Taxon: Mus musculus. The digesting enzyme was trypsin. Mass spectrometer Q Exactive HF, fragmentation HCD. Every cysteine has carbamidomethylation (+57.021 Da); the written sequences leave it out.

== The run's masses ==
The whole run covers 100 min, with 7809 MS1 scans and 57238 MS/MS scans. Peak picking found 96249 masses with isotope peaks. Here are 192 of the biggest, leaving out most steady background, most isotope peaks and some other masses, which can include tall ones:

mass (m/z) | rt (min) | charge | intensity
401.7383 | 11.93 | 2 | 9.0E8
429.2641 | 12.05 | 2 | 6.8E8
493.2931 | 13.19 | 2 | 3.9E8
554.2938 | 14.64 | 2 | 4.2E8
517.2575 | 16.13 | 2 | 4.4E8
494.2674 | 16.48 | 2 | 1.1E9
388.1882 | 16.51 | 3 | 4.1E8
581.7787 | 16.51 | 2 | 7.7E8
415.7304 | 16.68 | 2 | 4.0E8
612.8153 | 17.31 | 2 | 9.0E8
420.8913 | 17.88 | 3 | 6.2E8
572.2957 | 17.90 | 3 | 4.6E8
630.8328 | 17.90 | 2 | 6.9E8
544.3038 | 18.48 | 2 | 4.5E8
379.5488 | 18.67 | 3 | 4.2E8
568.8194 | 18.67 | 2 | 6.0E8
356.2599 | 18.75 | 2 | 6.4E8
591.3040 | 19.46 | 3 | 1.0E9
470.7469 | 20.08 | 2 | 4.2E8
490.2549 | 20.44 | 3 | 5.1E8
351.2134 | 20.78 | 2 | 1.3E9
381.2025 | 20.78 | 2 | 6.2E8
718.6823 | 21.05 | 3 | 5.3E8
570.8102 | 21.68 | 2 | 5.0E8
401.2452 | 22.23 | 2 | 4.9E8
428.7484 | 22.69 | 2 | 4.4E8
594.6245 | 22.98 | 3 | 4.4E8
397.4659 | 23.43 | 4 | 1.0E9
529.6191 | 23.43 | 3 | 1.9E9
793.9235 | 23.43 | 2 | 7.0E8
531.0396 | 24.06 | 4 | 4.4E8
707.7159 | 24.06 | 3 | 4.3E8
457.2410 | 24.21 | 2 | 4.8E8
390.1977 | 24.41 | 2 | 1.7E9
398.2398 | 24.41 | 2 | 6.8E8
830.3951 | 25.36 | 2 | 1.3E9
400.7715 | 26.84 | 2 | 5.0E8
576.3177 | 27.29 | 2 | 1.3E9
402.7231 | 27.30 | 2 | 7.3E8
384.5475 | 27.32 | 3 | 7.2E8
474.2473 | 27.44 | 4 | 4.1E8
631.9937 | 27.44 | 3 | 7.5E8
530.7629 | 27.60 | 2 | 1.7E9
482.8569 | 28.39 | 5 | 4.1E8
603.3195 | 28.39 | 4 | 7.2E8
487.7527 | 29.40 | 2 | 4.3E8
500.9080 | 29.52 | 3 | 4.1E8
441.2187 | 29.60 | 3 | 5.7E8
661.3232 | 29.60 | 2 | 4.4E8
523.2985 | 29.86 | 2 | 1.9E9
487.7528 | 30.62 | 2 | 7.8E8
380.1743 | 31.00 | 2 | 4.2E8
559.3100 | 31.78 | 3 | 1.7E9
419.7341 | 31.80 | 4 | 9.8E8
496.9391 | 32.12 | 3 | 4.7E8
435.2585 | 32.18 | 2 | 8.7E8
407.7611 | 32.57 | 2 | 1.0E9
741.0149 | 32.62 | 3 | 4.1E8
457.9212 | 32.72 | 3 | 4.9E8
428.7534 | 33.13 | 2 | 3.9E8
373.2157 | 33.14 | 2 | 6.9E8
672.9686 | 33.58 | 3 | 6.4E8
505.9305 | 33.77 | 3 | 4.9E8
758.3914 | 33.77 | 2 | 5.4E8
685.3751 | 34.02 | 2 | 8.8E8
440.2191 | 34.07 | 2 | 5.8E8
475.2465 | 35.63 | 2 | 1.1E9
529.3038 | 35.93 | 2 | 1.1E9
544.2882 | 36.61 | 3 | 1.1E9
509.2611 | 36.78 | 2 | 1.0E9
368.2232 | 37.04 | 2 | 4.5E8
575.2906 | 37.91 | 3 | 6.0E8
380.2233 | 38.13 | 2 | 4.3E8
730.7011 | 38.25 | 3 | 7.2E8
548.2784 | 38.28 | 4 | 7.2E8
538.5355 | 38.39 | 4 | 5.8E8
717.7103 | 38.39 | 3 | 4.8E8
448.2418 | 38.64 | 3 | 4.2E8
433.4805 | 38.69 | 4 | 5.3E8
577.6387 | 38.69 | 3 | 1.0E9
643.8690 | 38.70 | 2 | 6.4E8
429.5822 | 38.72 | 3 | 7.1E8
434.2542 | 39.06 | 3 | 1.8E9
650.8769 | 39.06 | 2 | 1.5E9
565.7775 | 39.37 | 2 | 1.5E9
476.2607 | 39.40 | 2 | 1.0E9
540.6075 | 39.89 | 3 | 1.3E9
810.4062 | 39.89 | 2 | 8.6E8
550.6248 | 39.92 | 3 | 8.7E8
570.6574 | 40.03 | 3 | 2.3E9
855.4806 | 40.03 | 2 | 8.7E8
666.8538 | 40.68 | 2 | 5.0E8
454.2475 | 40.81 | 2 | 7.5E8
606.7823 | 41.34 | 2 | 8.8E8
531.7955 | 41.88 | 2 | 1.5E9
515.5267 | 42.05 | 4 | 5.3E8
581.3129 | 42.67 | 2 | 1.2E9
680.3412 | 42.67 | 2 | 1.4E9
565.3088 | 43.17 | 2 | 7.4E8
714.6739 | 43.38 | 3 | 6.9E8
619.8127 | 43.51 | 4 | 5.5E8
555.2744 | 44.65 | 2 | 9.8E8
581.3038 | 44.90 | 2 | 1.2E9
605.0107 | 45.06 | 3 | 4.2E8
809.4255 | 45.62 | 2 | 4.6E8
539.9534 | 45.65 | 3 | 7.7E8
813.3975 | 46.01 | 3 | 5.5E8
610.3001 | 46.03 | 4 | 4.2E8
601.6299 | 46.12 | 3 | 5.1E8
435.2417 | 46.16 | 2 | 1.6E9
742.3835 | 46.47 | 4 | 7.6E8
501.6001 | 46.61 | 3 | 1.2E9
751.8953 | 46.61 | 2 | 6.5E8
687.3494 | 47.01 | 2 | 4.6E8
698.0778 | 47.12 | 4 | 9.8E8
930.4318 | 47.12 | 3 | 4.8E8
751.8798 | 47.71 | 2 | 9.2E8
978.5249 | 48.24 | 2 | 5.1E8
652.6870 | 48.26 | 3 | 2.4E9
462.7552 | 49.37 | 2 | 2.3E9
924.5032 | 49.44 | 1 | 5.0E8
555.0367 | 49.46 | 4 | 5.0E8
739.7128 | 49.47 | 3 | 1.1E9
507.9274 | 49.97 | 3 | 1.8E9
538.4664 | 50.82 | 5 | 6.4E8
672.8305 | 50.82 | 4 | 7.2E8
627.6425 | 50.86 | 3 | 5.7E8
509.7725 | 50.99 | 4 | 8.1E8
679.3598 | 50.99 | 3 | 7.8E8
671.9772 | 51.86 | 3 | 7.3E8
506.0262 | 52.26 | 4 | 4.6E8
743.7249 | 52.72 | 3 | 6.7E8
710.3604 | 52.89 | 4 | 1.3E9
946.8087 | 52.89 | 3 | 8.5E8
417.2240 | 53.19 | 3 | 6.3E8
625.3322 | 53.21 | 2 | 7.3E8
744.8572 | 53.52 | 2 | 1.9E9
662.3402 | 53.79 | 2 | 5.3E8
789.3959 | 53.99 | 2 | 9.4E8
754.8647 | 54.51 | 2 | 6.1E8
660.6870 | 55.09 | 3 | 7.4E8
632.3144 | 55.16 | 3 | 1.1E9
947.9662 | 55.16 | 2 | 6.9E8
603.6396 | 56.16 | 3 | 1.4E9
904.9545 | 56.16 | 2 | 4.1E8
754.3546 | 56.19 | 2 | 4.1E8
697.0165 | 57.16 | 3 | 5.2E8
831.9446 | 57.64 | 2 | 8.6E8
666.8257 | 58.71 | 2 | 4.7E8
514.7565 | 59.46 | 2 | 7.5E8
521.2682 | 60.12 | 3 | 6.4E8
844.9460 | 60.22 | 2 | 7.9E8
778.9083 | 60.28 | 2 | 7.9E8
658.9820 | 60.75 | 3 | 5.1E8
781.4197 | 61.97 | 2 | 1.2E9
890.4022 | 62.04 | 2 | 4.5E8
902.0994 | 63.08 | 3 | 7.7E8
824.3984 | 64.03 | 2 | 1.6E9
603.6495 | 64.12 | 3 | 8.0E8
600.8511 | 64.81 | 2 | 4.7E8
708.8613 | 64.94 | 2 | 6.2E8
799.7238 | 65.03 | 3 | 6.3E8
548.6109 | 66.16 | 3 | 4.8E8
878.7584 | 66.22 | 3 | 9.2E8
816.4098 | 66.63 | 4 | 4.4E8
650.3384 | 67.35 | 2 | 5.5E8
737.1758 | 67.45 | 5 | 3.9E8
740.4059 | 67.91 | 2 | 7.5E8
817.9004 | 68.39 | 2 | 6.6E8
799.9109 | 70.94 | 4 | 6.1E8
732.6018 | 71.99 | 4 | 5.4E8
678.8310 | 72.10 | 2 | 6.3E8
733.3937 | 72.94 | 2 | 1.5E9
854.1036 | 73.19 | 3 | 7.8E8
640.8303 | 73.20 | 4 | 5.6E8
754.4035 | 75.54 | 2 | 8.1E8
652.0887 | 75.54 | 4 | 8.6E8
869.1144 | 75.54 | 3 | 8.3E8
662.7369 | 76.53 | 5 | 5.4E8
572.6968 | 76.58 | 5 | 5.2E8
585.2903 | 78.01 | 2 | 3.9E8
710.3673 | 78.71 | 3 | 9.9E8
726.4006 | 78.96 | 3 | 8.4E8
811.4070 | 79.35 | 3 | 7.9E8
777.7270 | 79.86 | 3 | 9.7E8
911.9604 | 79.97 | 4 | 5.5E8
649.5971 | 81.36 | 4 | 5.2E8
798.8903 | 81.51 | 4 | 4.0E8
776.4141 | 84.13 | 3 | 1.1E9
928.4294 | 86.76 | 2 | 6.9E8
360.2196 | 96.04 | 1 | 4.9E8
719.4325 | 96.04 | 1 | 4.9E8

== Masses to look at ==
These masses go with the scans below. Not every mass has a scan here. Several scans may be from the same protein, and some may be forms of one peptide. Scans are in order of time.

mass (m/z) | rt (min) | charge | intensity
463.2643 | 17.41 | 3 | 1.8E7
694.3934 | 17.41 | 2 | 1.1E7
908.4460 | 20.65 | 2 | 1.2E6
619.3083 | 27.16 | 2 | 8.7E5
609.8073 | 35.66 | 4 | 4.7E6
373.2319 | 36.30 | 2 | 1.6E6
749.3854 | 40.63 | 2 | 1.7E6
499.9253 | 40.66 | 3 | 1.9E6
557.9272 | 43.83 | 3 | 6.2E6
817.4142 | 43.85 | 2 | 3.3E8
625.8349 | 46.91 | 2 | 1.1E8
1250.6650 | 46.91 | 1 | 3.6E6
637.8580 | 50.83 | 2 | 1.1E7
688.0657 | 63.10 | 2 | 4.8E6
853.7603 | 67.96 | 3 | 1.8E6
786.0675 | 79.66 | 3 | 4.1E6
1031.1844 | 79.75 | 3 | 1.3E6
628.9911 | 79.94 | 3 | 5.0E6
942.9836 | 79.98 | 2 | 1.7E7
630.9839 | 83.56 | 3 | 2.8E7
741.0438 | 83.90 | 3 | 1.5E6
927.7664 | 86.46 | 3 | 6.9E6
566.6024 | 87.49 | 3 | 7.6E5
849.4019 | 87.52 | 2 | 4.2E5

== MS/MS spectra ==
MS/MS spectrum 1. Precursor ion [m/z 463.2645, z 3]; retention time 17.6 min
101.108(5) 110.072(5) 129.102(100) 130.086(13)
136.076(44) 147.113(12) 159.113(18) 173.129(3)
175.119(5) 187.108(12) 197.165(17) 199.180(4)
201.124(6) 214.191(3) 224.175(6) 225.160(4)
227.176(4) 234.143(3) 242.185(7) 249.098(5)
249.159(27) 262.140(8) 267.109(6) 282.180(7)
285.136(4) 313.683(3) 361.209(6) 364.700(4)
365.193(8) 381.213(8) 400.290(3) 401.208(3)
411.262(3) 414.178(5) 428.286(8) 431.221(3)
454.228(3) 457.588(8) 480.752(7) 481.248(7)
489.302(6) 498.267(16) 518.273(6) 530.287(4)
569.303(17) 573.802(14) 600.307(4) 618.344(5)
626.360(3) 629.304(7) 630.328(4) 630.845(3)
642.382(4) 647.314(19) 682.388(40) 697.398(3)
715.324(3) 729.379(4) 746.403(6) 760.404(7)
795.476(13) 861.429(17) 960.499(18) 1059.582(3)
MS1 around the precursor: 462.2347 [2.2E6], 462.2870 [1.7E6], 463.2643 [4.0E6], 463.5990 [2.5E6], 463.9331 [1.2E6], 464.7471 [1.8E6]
ID: KLSVVDQEKVDK
ID confidence: 99%
Lower-ranked matches: n/a
Peak identities:
129.102	y1-H2O
960.499	y8
861.429	y7
573.802	y10²⁺
130.086	y1-NH3
147.113	y1
365.193	y6-NH3²⁺
262.140	y2
428.286	b4
457.588	parent-NH3³⁺
242.185	b2
480.752	y8²⁺
489.302	y4
746.403	y6
361.209	y3
224.175	b2-H2O
101.108	a1
618.344	y5
729.379	y6-NH3
225.160	b2-NH3
364.700	y6-H2O²⁺
642.382	b6
530.287	y9²⁺
431.221	y7²⁺
214.191	a2
411.262	b4-NH3
400.290	a4

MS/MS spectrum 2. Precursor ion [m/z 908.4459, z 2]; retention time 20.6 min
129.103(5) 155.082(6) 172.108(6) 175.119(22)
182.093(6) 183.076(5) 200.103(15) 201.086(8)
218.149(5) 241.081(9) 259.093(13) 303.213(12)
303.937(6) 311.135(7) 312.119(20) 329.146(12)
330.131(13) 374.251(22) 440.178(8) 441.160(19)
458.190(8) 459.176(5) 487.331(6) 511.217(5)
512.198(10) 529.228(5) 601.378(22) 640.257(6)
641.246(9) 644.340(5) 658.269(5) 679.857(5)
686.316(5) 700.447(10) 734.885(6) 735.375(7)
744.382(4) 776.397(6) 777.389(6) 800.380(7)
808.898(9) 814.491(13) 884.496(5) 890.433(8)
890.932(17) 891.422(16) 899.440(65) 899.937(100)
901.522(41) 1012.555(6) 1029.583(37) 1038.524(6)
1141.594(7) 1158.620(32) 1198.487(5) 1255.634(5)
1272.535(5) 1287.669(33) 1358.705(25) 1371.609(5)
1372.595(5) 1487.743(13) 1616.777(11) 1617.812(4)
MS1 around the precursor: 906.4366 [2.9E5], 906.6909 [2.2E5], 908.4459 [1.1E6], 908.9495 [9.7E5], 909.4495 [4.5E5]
ID: QAEEVN[Deamidated]AEWDKLNLR
ID confidence: 45%
Lower-ranked matches: QAEEVNAEWDKLN[Deamidated]LR, probability 5%; anything else, probability 50%
The site of the modification is ambiguous.
Peak identities under the best match:
899.937	parent-NH3²⁺
899.440	parent-H2O²⁺
1358.705	y11
175.119	y1
312.119	b3-NH3
441.160	b4-NH3
200.103	b2
1487.743	y12
330.131	int(AEE)
259.093	int(EE)
329.146	b3
1616.777	y13
808.898	y13²⁺
241.081	int(EE-H2O)
458.190	b4
440.178	b4-H2O
201.086	int(AE)
800.380	y13-NH3²⁺
311.135	b3-H2O
735.375	y12-H2O²⁺
172.108	a2
182.093	b2-H2O
679.857	y11²⁺
183.076	b2-NH3
744.382	y12²⁺

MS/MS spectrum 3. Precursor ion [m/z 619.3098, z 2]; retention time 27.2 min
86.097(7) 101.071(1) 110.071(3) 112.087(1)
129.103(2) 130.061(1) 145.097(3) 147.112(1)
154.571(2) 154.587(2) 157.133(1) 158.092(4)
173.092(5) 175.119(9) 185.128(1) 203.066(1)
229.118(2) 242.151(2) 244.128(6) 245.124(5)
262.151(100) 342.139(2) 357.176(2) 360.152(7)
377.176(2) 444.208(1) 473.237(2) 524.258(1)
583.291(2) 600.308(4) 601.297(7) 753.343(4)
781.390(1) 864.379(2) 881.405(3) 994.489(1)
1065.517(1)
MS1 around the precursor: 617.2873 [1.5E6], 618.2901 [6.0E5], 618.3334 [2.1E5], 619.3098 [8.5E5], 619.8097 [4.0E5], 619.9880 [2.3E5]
ID: TAALQSATSMEK
ID confidence: 90%
Lower-ranked matches: n/a
Peak identities:
86.097	imm(L/I)
244.128	b3
173.092	b2
753.343	y7
145.097	a2
881.405	y8
129.103	y1-H2O
377.176	y7²⁺
864.379	y8-NH3
1065.517	y10
994.489	y9
524.258	y10-H2O²⁺
147.112	y1
101.071	imm(Q)

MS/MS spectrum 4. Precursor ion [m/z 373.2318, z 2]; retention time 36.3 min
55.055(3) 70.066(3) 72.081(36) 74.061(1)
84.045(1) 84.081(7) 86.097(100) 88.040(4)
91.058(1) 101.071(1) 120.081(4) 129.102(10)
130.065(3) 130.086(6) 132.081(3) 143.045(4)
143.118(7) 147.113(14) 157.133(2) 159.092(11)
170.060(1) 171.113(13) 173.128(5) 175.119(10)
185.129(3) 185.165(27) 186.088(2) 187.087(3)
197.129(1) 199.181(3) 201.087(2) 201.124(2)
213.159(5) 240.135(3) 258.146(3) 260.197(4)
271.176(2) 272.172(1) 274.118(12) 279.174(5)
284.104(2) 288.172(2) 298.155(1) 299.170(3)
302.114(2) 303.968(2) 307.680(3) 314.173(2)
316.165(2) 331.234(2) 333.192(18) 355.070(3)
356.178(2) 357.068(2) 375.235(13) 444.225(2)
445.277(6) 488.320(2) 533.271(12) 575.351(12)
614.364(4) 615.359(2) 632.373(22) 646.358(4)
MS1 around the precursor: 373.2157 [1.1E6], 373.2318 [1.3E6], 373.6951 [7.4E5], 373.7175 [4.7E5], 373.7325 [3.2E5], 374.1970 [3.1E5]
ID: LGSLSLR
ID confidence: 98%
Lower-ranked matches: n/a
Peak identities:
86.097	imm(L/I)
632.373	y6
171.113	b2
375.235	y3
575.351	y5
175.119	y1
143.118	a2
173.128	int(SL-CO)
279.174	y5-H2O²⁺
614.364	y6-H2O
258.146	b3
240.135	b3-H2O
488.320	y4
201.124	int(SL)
271.176	y2-NH3

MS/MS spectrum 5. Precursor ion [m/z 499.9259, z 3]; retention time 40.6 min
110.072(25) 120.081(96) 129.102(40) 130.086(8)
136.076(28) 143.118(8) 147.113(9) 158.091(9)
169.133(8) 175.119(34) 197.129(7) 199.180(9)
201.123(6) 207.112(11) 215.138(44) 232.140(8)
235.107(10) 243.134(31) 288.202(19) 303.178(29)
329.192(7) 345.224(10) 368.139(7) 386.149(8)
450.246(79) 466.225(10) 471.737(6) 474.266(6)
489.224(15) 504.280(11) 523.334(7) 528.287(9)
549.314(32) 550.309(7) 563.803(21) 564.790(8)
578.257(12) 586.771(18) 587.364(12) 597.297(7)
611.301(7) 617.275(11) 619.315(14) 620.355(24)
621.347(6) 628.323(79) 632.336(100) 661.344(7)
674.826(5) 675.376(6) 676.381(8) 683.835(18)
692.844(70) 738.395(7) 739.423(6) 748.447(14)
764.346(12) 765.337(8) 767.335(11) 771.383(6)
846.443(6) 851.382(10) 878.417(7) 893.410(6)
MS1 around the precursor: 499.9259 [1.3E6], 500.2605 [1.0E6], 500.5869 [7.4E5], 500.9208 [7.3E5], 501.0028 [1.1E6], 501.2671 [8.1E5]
ID: IEEALGDKAVFAGR with a sodium ion in place of a proton (+21.982 Da) (unlocalised)
ID confidence: 90%
Lower-ranked matches: n/a
Peak identities:
120.081	imm(F)
450.246	y4
628.323	y12²⁺
692.844	y13²⁺
215.138	a2
175.119	y1
549.314	y5
243.134	b2
303.178	y3
620.355	y6
563.803	y11²⁺
683.835	y13-H2O²⁺
748.447	y7
619.315	y12-H2O²⁺
466.225	b9-H2O²⁺
158.091	y1-NH3
528.287	y10²⁺
232.140	y2
878.417	b8
471.737	y9²⁺

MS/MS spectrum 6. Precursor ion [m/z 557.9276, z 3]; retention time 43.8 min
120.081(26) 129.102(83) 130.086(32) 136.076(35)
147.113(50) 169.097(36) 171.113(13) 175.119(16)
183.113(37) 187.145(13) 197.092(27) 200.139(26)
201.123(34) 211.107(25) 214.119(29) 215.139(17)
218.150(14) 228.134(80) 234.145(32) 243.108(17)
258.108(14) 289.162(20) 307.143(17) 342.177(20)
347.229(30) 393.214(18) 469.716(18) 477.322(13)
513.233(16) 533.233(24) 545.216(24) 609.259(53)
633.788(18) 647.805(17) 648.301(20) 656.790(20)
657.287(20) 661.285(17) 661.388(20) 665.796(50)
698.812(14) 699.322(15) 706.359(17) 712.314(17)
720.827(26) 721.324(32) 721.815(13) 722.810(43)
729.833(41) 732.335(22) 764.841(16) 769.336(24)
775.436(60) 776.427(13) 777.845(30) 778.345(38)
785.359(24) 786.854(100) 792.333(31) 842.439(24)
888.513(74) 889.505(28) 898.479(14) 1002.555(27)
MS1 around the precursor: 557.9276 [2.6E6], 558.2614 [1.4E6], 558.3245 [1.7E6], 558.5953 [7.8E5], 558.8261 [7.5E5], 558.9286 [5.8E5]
ID: VNQIGSVTESLQACK and a calcium ion in place of two protons (+37.947 Da), position not fixed by the fragments
ID confidence: 45%
Lower-ranked matches: VNQIGSVTESIQACK with a calcium ion in place of two protons (+37.947 Da) (unlocalised), probability 45%
I/L variants: identical fragment masses.
Peak identities under the best match:
786.854	y14²⁺
129.102	y1-H2O
609.259	y11²⁺
147.113	y1
665.796	y12²⁺
729.833	y13²⁺
778.345	y14-NH3²⁺
130.086	y1-NH3
721.324	y13-NH3²⁺
777.845	y14-H2O²⁺
214.119	b2
197.092	b2-NH3
720.827	y13-H2O²⁺
657.287	y12-NH3²⁺
342.177	b3
307.143	y2
706.359	y6

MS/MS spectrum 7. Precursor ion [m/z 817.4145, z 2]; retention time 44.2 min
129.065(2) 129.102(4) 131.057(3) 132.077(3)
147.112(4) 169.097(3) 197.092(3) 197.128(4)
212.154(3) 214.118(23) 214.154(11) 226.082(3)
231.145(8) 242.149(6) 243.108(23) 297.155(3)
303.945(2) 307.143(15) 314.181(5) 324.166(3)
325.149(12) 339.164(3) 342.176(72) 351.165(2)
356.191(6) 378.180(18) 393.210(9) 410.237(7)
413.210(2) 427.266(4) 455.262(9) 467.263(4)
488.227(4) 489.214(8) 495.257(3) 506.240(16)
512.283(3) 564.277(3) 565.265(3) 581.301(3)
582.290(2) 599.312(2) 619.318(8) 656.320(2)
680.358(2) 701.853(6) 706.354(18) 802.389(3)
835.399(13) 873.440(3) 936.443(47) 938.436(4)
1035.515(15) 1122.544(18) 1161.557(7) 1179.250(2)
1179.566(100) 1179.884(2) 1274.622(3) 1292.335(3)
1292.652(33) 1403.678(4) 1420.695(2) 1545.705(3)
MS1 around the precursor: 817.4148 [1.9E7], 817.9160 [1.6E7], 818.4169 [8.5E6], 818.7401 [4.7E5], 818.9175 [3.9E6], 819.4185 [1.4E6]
ID: VNQIGSVTESLQACK
ID confidence: 50%
Lower-ranked matches: VNQIGSVTESIQACK, probability 50%
I/L variants: identical fragment masses.
Peak identities under the best match:
1179.566	y11
342.176	b3
936.443	y8
1292.652	y12
214.118	b2
243.108	int(NQ)
1122.544	y10
378.180	y3
706.354	y6
506.240	y4
307.143	y2
1035.515	y9
835.399	y7
325.149	b3-NH3
214.154	int(QI-CO)
455.262	b4
489.214	y4-NH3
619.318	y5
1161.557	y11-H2O
701.853	y13-H2O²⁺
356.191	int(NQI)
242.149	int(QI)
314.181	a3
1403.678	y13-NH3
147.112	y1
427.266	a4
488.227	y4-H2O
129.102	y1-H2O
197.092	b2-NH3
581.301	b6-H2O
324.166	b3-H2O
512.283	b5
495.257	b5-NH3
1420.695	y13
582.290	b6-NH3
599.312	b6
413.210	int(NQIG)

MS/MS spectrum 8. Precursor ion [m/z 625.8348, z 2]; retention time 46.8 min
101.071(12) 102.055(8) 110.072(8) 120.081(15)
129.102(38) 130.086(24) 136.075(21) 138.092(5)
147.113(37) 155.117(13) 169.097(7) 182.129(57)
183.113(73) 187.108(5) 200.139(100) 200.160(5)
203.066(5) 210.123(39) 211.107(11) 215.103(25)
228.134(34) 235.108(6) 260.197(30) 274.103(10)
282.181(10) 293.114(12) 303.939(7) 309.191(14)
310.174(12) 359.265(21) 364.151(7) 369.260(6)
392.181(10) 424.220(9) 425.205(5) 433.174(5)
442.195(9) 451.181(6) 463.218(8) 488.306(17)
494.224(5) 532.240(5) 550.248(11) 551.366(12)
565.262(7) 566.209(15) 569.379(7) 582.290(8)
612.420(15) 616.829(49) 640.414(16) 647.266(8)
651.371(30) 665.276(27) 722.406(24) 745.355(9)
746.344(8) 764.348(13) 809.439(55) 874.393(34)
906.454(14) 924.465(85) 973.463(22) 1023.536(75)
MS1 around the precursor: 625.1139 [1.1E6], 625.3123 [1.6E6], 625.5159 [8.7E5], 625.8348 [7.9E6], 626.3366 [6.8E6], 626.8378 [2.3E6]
ID: QVVDSAYEVIK
ID confidence: 99%
Lower-ranked matches: n/a
Peak identities:
200.139	a2
924.465	y8
1023.536	y9
809.439	y7
616.829	parent-H2O²⁺
210.123	b2-H2O
129.102	y1-H2O
147.113	y1
228.134	b2
874.393	b8-H2O
260.197	y2
651.371	y5
215.103	int(VD)
722.406	y6
130.086	y1-NH3
973.463	b9-H2O
359.265	y3
136.075	imm(Y)
488.306	y4
309.191	b3-H2O
906.454	y8-H2O
101.071	a1
310.174	b3-NH3
293.114	int(YE)
211.107	b2-NH3
392.181	int(YEV)
274.103	int(DSA)
424.220	b4-H2O
745.355	b7-H2O
582.290	b6-H2O
463.218	int(AYEV)
102.055	imm(E)
364.151	int(AYE)
451.181	int(SAYE)
235.108	int(AY)
203.066	int(DS)
425.205	b4-NH3
187.108	int(VD-CO)

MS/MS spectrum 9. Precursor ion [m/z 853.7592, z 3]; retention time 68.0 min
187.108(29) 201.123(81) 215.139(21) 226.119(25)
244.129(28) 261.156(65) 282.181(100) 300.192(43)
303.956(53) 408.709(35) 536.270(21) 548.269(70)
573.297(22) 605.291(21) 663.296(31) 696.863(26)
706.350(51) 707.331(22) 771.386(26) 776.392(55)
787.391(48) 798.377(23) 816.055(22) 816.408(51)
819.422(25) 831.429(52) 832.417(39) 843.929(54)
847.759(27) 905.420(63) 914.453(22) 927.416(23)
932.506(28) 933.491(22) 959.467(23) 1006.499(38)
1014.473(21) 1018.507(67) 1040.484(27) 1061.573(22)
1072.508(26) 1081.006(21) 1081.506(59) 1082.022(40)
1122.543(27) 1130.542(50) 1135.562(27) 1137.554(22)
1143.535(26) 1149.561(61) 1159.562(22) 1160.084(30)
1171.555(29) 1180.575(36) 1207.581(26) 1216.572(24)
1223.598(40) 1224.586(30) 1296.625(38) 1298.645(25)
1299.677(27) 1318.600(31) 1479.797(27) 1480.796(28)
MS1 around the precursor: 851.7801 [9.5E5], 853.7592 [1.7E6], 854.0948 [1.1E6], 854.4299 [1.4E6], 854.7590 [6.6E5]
ID: LSVVDQEKVDKFMIELDGTENK plus a sodium ion in place of a proton (+21.982 Da), site not determined
ID confidence: 90%
Lower-ranked matches: n/a
Peak identities:
282.181	b3-H2O
201.123	b2
548.269	y5
1018.507	y9
261.156	y2
905.420	y8
1149.561	y10
1130.542	y19²⁺
300.192	b3
1223.598	y21²⁺
1006.499	b17²⁺
1296.625	y11
663.296	y6
187.108	int(SV)
1171.555	y20-NH3²⁺
244.129	y2-NH3
1135.562	b10
847.759	parent-H2O³⁺
771.386	b7
696.863	b12-H2O²⁺
1072.508	y18-NH3²⁺
819.422	b14-NH3²⁺
959.467	y16²⁺
1081.006	y18²⁺

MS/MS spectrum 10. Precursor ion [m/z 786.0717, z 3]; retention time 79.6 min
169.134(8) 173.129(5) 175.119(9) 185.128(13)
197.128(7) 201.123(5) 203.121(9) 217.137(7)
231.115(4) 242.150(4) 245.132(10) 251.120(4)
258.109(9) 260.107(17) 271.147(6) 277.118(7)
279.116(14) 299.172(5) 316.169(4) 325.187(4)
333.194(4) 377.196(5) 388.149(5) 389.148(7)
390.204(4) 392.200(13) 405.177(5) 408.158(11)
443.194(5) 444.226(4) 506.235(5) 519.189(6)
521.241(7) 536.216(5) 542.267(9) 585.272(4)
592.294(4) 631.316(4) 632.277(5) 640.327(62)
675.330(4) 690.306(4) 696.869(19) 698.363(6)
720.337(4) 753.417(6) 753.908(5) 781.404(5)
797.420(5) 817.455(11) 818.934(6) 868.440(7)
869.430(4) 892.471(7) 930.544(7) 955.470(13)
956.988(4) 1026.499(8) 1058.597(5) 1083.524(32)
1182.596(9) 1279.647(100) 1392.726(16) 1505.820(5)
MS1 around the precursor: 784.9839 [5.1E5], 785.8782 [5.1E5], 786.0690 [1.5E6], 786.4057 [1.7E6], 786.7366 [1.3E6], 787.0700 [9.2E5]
ID: LAMQEFMILPVGASSFKEAMR
ID confidence: 90%
Lower-ranked matches: n/a
Peak identities:
1279.647	y12
640.327	y12²⁺
1083.524	y10
696.869	y13²⁺
260.107	int(MQ)
1392.726	y13
279.116	int(FM)
392.200	int(FMI)
955.470	y8
185.128	b2
408.158	int(EFM)
245.132	int(MI)
542.267	y10²⁺
175.119	y1
258.109	int(QE)
1182.596	y11
1026.499	y9
169.134	int(PV-CO)
389.148	int(MQE)
892.471	y16²⁺
277.118	int(EF)
521.241	int(EFMI)
217.137	int(MI-CO)
868.440	y7
197.128	int(PV)
818.934	y15²⁺
753.417	y14²⁺
405.177	int(QEF)
377.196	y3
536.216	int(MQEF)
781.404	y6
506.235	y4
1505.820	y14
316.169	b3
631.316	y12-H2O²⁺
251.120	int(FM-CO)
720.337	b6
956.988	y17²⁺
325.187	int(PVGA)
444.226	b4

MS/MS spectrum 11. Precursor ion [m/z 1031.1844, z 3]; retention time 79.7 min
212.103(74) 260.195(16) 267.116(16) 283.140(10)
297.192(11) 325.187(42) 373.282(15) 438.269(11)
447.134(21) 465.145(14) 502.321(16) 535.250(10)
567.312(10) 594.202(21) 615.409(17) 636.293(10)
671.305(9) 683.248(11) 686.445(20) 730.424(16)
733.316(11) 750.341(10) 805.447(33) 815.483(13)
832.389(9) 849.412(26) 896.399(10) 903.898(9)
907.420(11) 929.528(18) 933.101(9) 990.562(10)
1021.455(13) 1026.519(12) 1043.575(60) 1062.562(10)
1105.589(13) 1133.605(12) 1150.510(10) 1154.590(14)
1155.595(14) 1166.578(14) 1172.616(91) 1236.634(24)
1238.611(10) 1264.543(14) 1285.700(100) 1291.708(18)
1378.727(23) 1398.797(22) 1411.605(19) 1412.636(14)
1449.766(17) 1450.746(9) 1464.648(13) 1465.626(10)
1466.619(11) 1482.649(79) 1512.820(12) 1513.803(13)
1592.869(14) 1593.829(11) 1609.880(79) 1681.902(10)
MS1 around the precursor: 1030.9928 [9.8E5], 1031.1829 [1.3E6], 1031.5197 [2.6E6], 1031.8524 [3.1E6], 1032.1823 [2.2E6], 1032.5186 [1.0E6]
ID: YGKDATNVGDEGGFAPNILENNEALELLK
ID confidence: 90%
Lower-ranked matches: n/a
Peak identities:
1285.700	y11
1172.616	y10
1482.649	b15
1609.880	y14
212.103	int(PN)
1043.575	y9
325.187	int(PNI)
805.447	y14²⁺
849.412	b8
1398.797	y12
686.445	y6
1411.605	b14
929.528	y8
615.409	y5
260.195	y2
502.321	y4
373.282	y3
1155.595	y10-NH3
1264.543	b13
1592.869	y14-NH3
1154.590	y10-H2O
815.483	y7
1464.648	b15-H2O
1021.455	b10
1512.820	y13
733.316	b7-NH3
1466.619	b15-NH3 M+1
438.269	int(PNIL)
636.293	b6
283.140	int(APN)
1150.510	b11
1465.626	b15-NH3
535.250	b5
567.312	int(PNILE)
750.341	b7
832.389	b8-NH3

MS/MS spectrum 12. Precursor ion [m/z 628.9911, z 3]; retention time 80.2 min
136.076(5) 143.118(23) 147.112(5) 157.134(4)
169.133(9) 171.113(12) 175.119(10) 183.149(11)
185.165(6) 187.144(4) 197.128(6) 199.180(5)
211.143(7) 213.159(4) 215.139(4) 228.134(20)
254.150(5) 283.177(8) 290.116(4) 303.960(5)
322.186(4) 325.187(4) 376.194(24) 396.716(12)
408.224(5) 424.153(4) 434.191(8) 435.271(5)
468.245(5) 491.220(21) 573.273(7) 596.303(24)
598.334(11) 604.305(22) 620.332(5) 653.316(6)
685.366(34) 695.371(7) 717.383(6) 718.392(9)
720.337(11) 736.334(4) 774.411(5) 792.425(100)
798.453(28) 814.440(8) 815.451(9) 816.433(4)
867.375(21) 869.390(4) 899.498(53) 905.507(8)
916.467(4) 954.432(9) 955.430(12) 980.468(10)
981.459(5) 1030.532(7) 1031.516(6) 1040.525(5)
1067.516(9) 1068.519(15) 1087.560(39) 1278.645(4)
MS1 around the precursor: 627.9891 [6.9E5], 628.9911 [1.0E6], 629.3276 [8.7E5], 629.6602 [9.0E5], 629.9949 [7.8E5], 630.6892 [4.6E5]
ID: LAMQEFM[Oxidation]ILPVGASSFK
ID confidence: 95%
Lower-ranked matches: n/a
Peak identities:
792.425	y8
596.303	y6
867.375	b7
228.134	int(VGA)
396.716	y8²⁺
720.337	b6
905.507	y9
695.371	y7
573.273	b5
147.112	y1
774.411	y8-H2O
254.150	int(PVG)
468.245	y4
424.153	int(EFM[Oxidation])
157.134	a2
325.187	int(PVGA)
Apparently also in the isolation window: DSVTLHWDLPLIDGGSR/3 at m/z 627.65, with y1 175.119, y4 376.194, y5 491.220, y6 604.305, y8 814.440, b8 954.432, b9 1067.516

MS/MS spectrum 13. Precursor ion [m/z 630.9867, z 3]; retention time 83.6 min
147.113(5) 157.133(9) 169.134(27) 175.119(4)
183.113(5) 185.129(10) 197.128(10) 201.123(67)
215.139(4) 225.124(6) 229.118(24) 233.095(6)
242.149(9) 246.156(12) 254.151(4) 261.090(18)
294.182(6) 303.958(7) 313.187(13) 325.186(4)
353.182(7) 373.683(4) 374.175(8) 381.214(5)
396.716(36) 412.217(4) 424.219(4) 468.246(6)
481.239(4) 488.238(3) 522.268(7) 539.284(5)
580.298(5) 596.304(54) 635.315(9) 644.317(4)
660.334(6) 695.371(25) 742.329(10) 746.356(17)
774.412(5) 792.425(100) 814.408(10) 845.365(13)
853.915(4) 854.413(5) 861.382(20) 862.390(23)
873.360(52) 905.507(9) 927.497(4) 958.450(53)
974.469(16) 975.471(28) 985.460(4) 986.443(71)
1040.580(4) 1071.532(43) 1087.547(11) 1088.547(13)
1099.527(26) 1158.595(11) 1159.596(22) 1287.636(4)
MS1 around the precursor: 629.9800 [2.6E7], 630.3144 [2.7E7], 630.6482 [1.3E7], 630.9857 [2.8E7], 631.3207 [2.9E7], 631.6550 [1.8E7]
Against scan 12, the neutral mass is about 5.99 Da heavier. Recurring here: that scan's y1, y4, y6, y7, y8, y8²⁺ and y9. Moved by the same mass: that scan's b7 to 873.360.
ID: LAMQEFMILPVGASSFK with a sodium ion in place of a proton (+21.982 Da) (unlocalised)
ID confidence: 90%
Lower-ranked matches: n/a
Peak identities:
792.425	y8
986.443	b8
596.304	y6
958.450	a8
873.360	b7
1071.532	a9
396.716	y8²⁺
169.134	int(PV-CO)
1099.527	b9
695.371	y7
845.365	a7
742.329	b6
197.128	int(PV)
185.129	b2
157.133	a2
905.507	y9
294.182	y2
468.246	y4
774.412	y8-H2O
854.413	y15²⁺ M+1
147.113	y1
539.284	y5
381.214	y3
325.186	int(PVGA)
254.151	int(PVG)
412.217	int(PVGAS)
853.915	y15²⁺

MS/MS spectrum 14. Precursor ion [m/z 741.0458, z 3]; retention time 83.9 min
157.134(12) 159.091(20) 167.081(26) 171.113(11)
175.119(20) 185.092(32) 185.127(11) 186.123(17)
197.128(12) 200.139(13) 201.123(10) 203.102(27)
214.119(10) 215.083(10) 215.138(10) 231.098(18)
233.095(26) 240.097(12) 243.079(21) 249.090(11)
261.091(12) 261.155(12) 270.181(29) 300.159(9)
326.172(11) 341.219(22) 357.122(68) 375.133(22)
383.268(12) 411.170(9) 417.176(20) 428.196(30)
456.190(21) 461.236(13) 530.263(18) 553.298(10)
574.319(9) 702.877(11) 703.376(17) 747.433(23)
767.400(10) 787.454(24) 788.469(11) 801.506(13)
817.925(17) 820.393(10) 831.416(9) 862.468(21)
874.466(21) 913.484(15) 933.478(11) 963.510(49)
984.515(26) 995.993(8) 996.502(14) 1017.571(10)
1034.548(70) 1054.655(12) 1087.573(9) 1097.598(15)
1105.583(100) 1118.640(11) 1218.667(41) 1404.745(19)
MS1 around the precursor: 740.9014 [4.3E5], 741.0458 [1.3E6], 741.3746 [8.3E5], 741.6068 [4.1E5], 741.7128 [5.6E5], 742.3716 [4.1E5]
ID: EMNVLTEWLAATDTELTKR
ID confidence: 99%
Lower-ranked matches: n/a
Peak identities:
1105.583	y10
1034.548	y9
357.122	b3-H2O
963.510	y8
1218.667	y11
203.102	int(TE-CO)
233.095	a2
747.433	y6
375.133	b3
456.190	b4-H2O
874.466	y15²⁺
243.079	b2-H2O
862.468	y7
159.091	imm(W)
417.176	int(TEW)
175.119	y1
1404.745	y12
231.098	int(TE)
530.263	int(LTEW)
186.123	int(NV-CO)
703.376	y12²⁺ M+1
817.925	y14²⁺
261.091	b2
157.134	int(LA-CO)
197.128	int(LT-H2O)
185.127	int(LA)
702.877	y12²⁺
215.138	int(LT)
767.400	y13²⁺
214.119	int(NV)
553.298	y10²⁺
1087.573	y10-H2O

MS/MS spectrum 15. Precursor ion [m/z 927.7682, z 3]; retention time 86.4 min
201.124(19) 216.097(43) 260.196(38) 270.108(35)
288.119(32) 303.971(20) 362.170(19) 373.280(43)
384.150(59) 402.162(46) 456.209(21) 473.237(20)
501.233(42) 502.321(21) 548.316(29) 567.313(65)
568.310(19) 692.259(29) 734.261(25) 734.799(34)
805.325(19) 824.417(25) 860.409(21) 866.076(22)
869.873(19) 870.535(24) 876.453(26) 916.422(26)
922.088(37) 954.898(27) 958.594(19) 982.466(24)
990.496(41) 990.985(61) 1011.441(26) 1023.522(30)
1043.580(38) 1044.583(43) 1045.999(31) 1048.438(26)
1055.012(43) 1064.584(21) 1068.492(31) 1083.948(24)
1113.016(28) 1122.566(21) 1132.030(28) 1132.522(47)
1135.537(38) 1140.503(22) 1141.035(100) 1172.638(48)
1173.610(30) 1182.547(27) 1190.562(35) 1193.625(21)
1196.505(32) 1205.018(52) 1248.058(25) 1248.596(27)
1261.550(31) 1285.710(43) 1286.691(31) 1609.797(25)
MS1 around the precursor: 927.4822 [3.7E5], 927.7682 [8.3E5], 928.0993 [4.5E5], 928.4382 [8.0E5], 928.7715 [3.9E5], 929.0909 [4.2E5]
ID: not identified

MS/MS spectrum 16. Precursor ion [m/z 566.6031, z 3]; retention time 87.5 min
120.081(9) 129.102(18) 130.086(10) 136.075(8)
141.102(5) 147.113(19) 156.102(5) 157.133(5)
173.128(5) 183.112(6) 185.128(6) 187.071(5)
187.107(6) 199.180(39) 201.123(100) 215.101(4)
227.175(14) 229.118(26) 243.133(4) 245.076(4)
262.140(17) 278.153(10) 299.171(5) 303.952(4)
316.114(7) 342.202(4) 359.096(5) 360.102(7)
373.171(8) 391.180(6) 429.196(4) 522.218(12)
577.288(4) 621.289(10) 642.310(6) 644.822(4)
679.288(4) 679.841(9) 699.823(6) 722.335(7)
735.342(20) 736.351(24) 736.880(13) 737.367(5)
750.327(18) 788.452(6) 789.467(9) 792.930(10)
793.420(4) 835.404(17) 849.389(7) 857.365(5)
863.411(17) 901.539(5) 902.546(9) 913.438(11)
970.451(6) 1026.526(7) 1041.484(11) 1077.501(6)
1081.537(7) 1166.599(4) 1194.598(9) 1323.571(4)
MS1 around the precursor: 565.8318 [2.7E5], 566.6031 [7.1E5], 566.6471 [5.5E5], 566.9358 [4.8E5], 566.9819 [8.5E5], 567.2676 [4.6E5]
ID: DLADELALVDVMEDK + a sodium ion in place of a proton (+21.982 Da) (site open)
ID confidence: 90%
Lower-ranked matches: n/a
Peak identities:
201.123	a2
229.118	b2
735.342	y13²⁺
147.113	y1
129.102	y1-H2O
262.140	y2
522.218	y4
1041.484	y9
130.086	y1-NH3
621.289	y5
373.171	y3-H2O
316.114	int(ADE)
185.128	int(LA)
970.451	y8
699.823	y12²⁺
642.310	y11²⁺
391.180	y3
1077.501	b10
857.365	y7
187.071	int(AD)
157.133	int(LA-CO)
429.196	int(LADE)
245.076	int(DE)
243.133	int(EL)

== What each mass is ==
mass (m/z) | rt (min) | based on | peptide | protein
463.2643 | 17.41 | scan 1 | KLSVVDQEKVDK | Eno3
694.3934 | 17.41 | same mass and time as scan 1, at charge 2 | KLSVVDQEKVDK | Eno3
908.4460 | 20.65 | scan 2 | QAEEVN[Deamidated]AEWDKLNLR (only a guess) | Dmd, if the peptide is right
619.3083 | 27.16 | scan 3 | TAALQSATSMEK | Dmd
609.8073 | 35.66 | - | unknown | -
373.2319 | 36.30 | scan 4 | LGSLSLR | Dmd (or a close relative)
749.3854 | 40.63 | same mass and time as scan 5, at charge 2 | IEEALGDKAVFAGR with a sodium ion in place of a proton (+21.982 Da) (unlocalised) | Eno3
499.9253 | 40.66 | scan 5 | IEEALGDKAVFAGR with a sodium ion in place of a proton (+21.982 Da); the site is not settled | Eno3
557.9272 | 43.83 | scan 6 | VNQIGSVTESLQACK and a calcium ion in place of two protons (+37.947 Da), position not fixed by the fragments (I or L uncertain) | Eno3 (or a close relative)
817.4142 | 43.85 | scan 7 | VNQIGSVTESLQACK (I or L uncertain) | Eno3 (or a close relative)
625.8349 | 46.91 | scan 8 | QVVDSAYEVIK | Ldha
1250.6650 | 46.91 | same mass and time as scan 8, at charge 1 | QVVDSAYEVIK | Ldha
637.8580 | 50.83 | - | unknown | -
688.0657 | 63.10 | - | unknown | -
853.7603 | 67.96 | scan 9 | LSVVDQEKVDKFMIELDGTENK + a sodium ion in place of a proton (+21.982 Da) (site open) | Eno3
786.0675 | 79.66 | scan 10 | LAMQEFMILPVGASSFKEAMR | Eno3
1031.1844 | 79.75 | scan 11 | YGKDATNVGDEGGFAPNILENNEALELLK | Eno3
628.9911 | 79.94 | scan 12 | LAMQEFM[Oxidation]ILPVGASSFK | Eno3
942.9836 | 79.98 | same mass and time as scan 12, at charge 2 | LAMQEFM[Oxidation]ILPVGASSFK | Eno3
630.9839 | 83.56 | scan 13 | LAMQEFMILPVGASSFK plus a sodium ion in place of a proton (+21.982 Da), site not determined | Eno3
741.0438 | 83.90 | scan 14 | EMNVLTEWLAATDTELTKR | Dmd
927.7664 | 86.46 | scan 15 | unknown | -
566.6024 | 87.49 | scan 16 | DLADELALVDVMEDK with a sodium ion in place of a proton (+21.982 Da); the site is not settled | Ldha
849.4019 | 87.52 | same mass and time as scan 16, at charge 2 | DLADELALVDVMEDK, carrying a sodium ion in place of a proton (+21.982 Da) at an undetermined site | Ldha

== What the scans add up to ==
- Scans 1, 5, 6, 7, 9, 10, 11, 12 and 13: 7 peptides of Beta-enolase (Eno3, P21550). These scans cover residues 81-103, 163-183, 200-228, 344-358 and 413-426 of its 434 residues. 1 of the peptides could also come from a close relative.
- Scans 3, 4 and 14: 3 peptides of Dystrophin (Dmd, P11531). These scans cover residues 1581-1599, 2062-2073 and 2187-2193 of its 3678 residues. 1 of the peptides could also come from a close relative. Scan 2 may belong here too.
- Scans 8 and 16: 2 peptides of L-lactate dehydrogenase A chain (Ldha, P06151). These scans cover residues 43-57 and 233-243 of its 332 residues.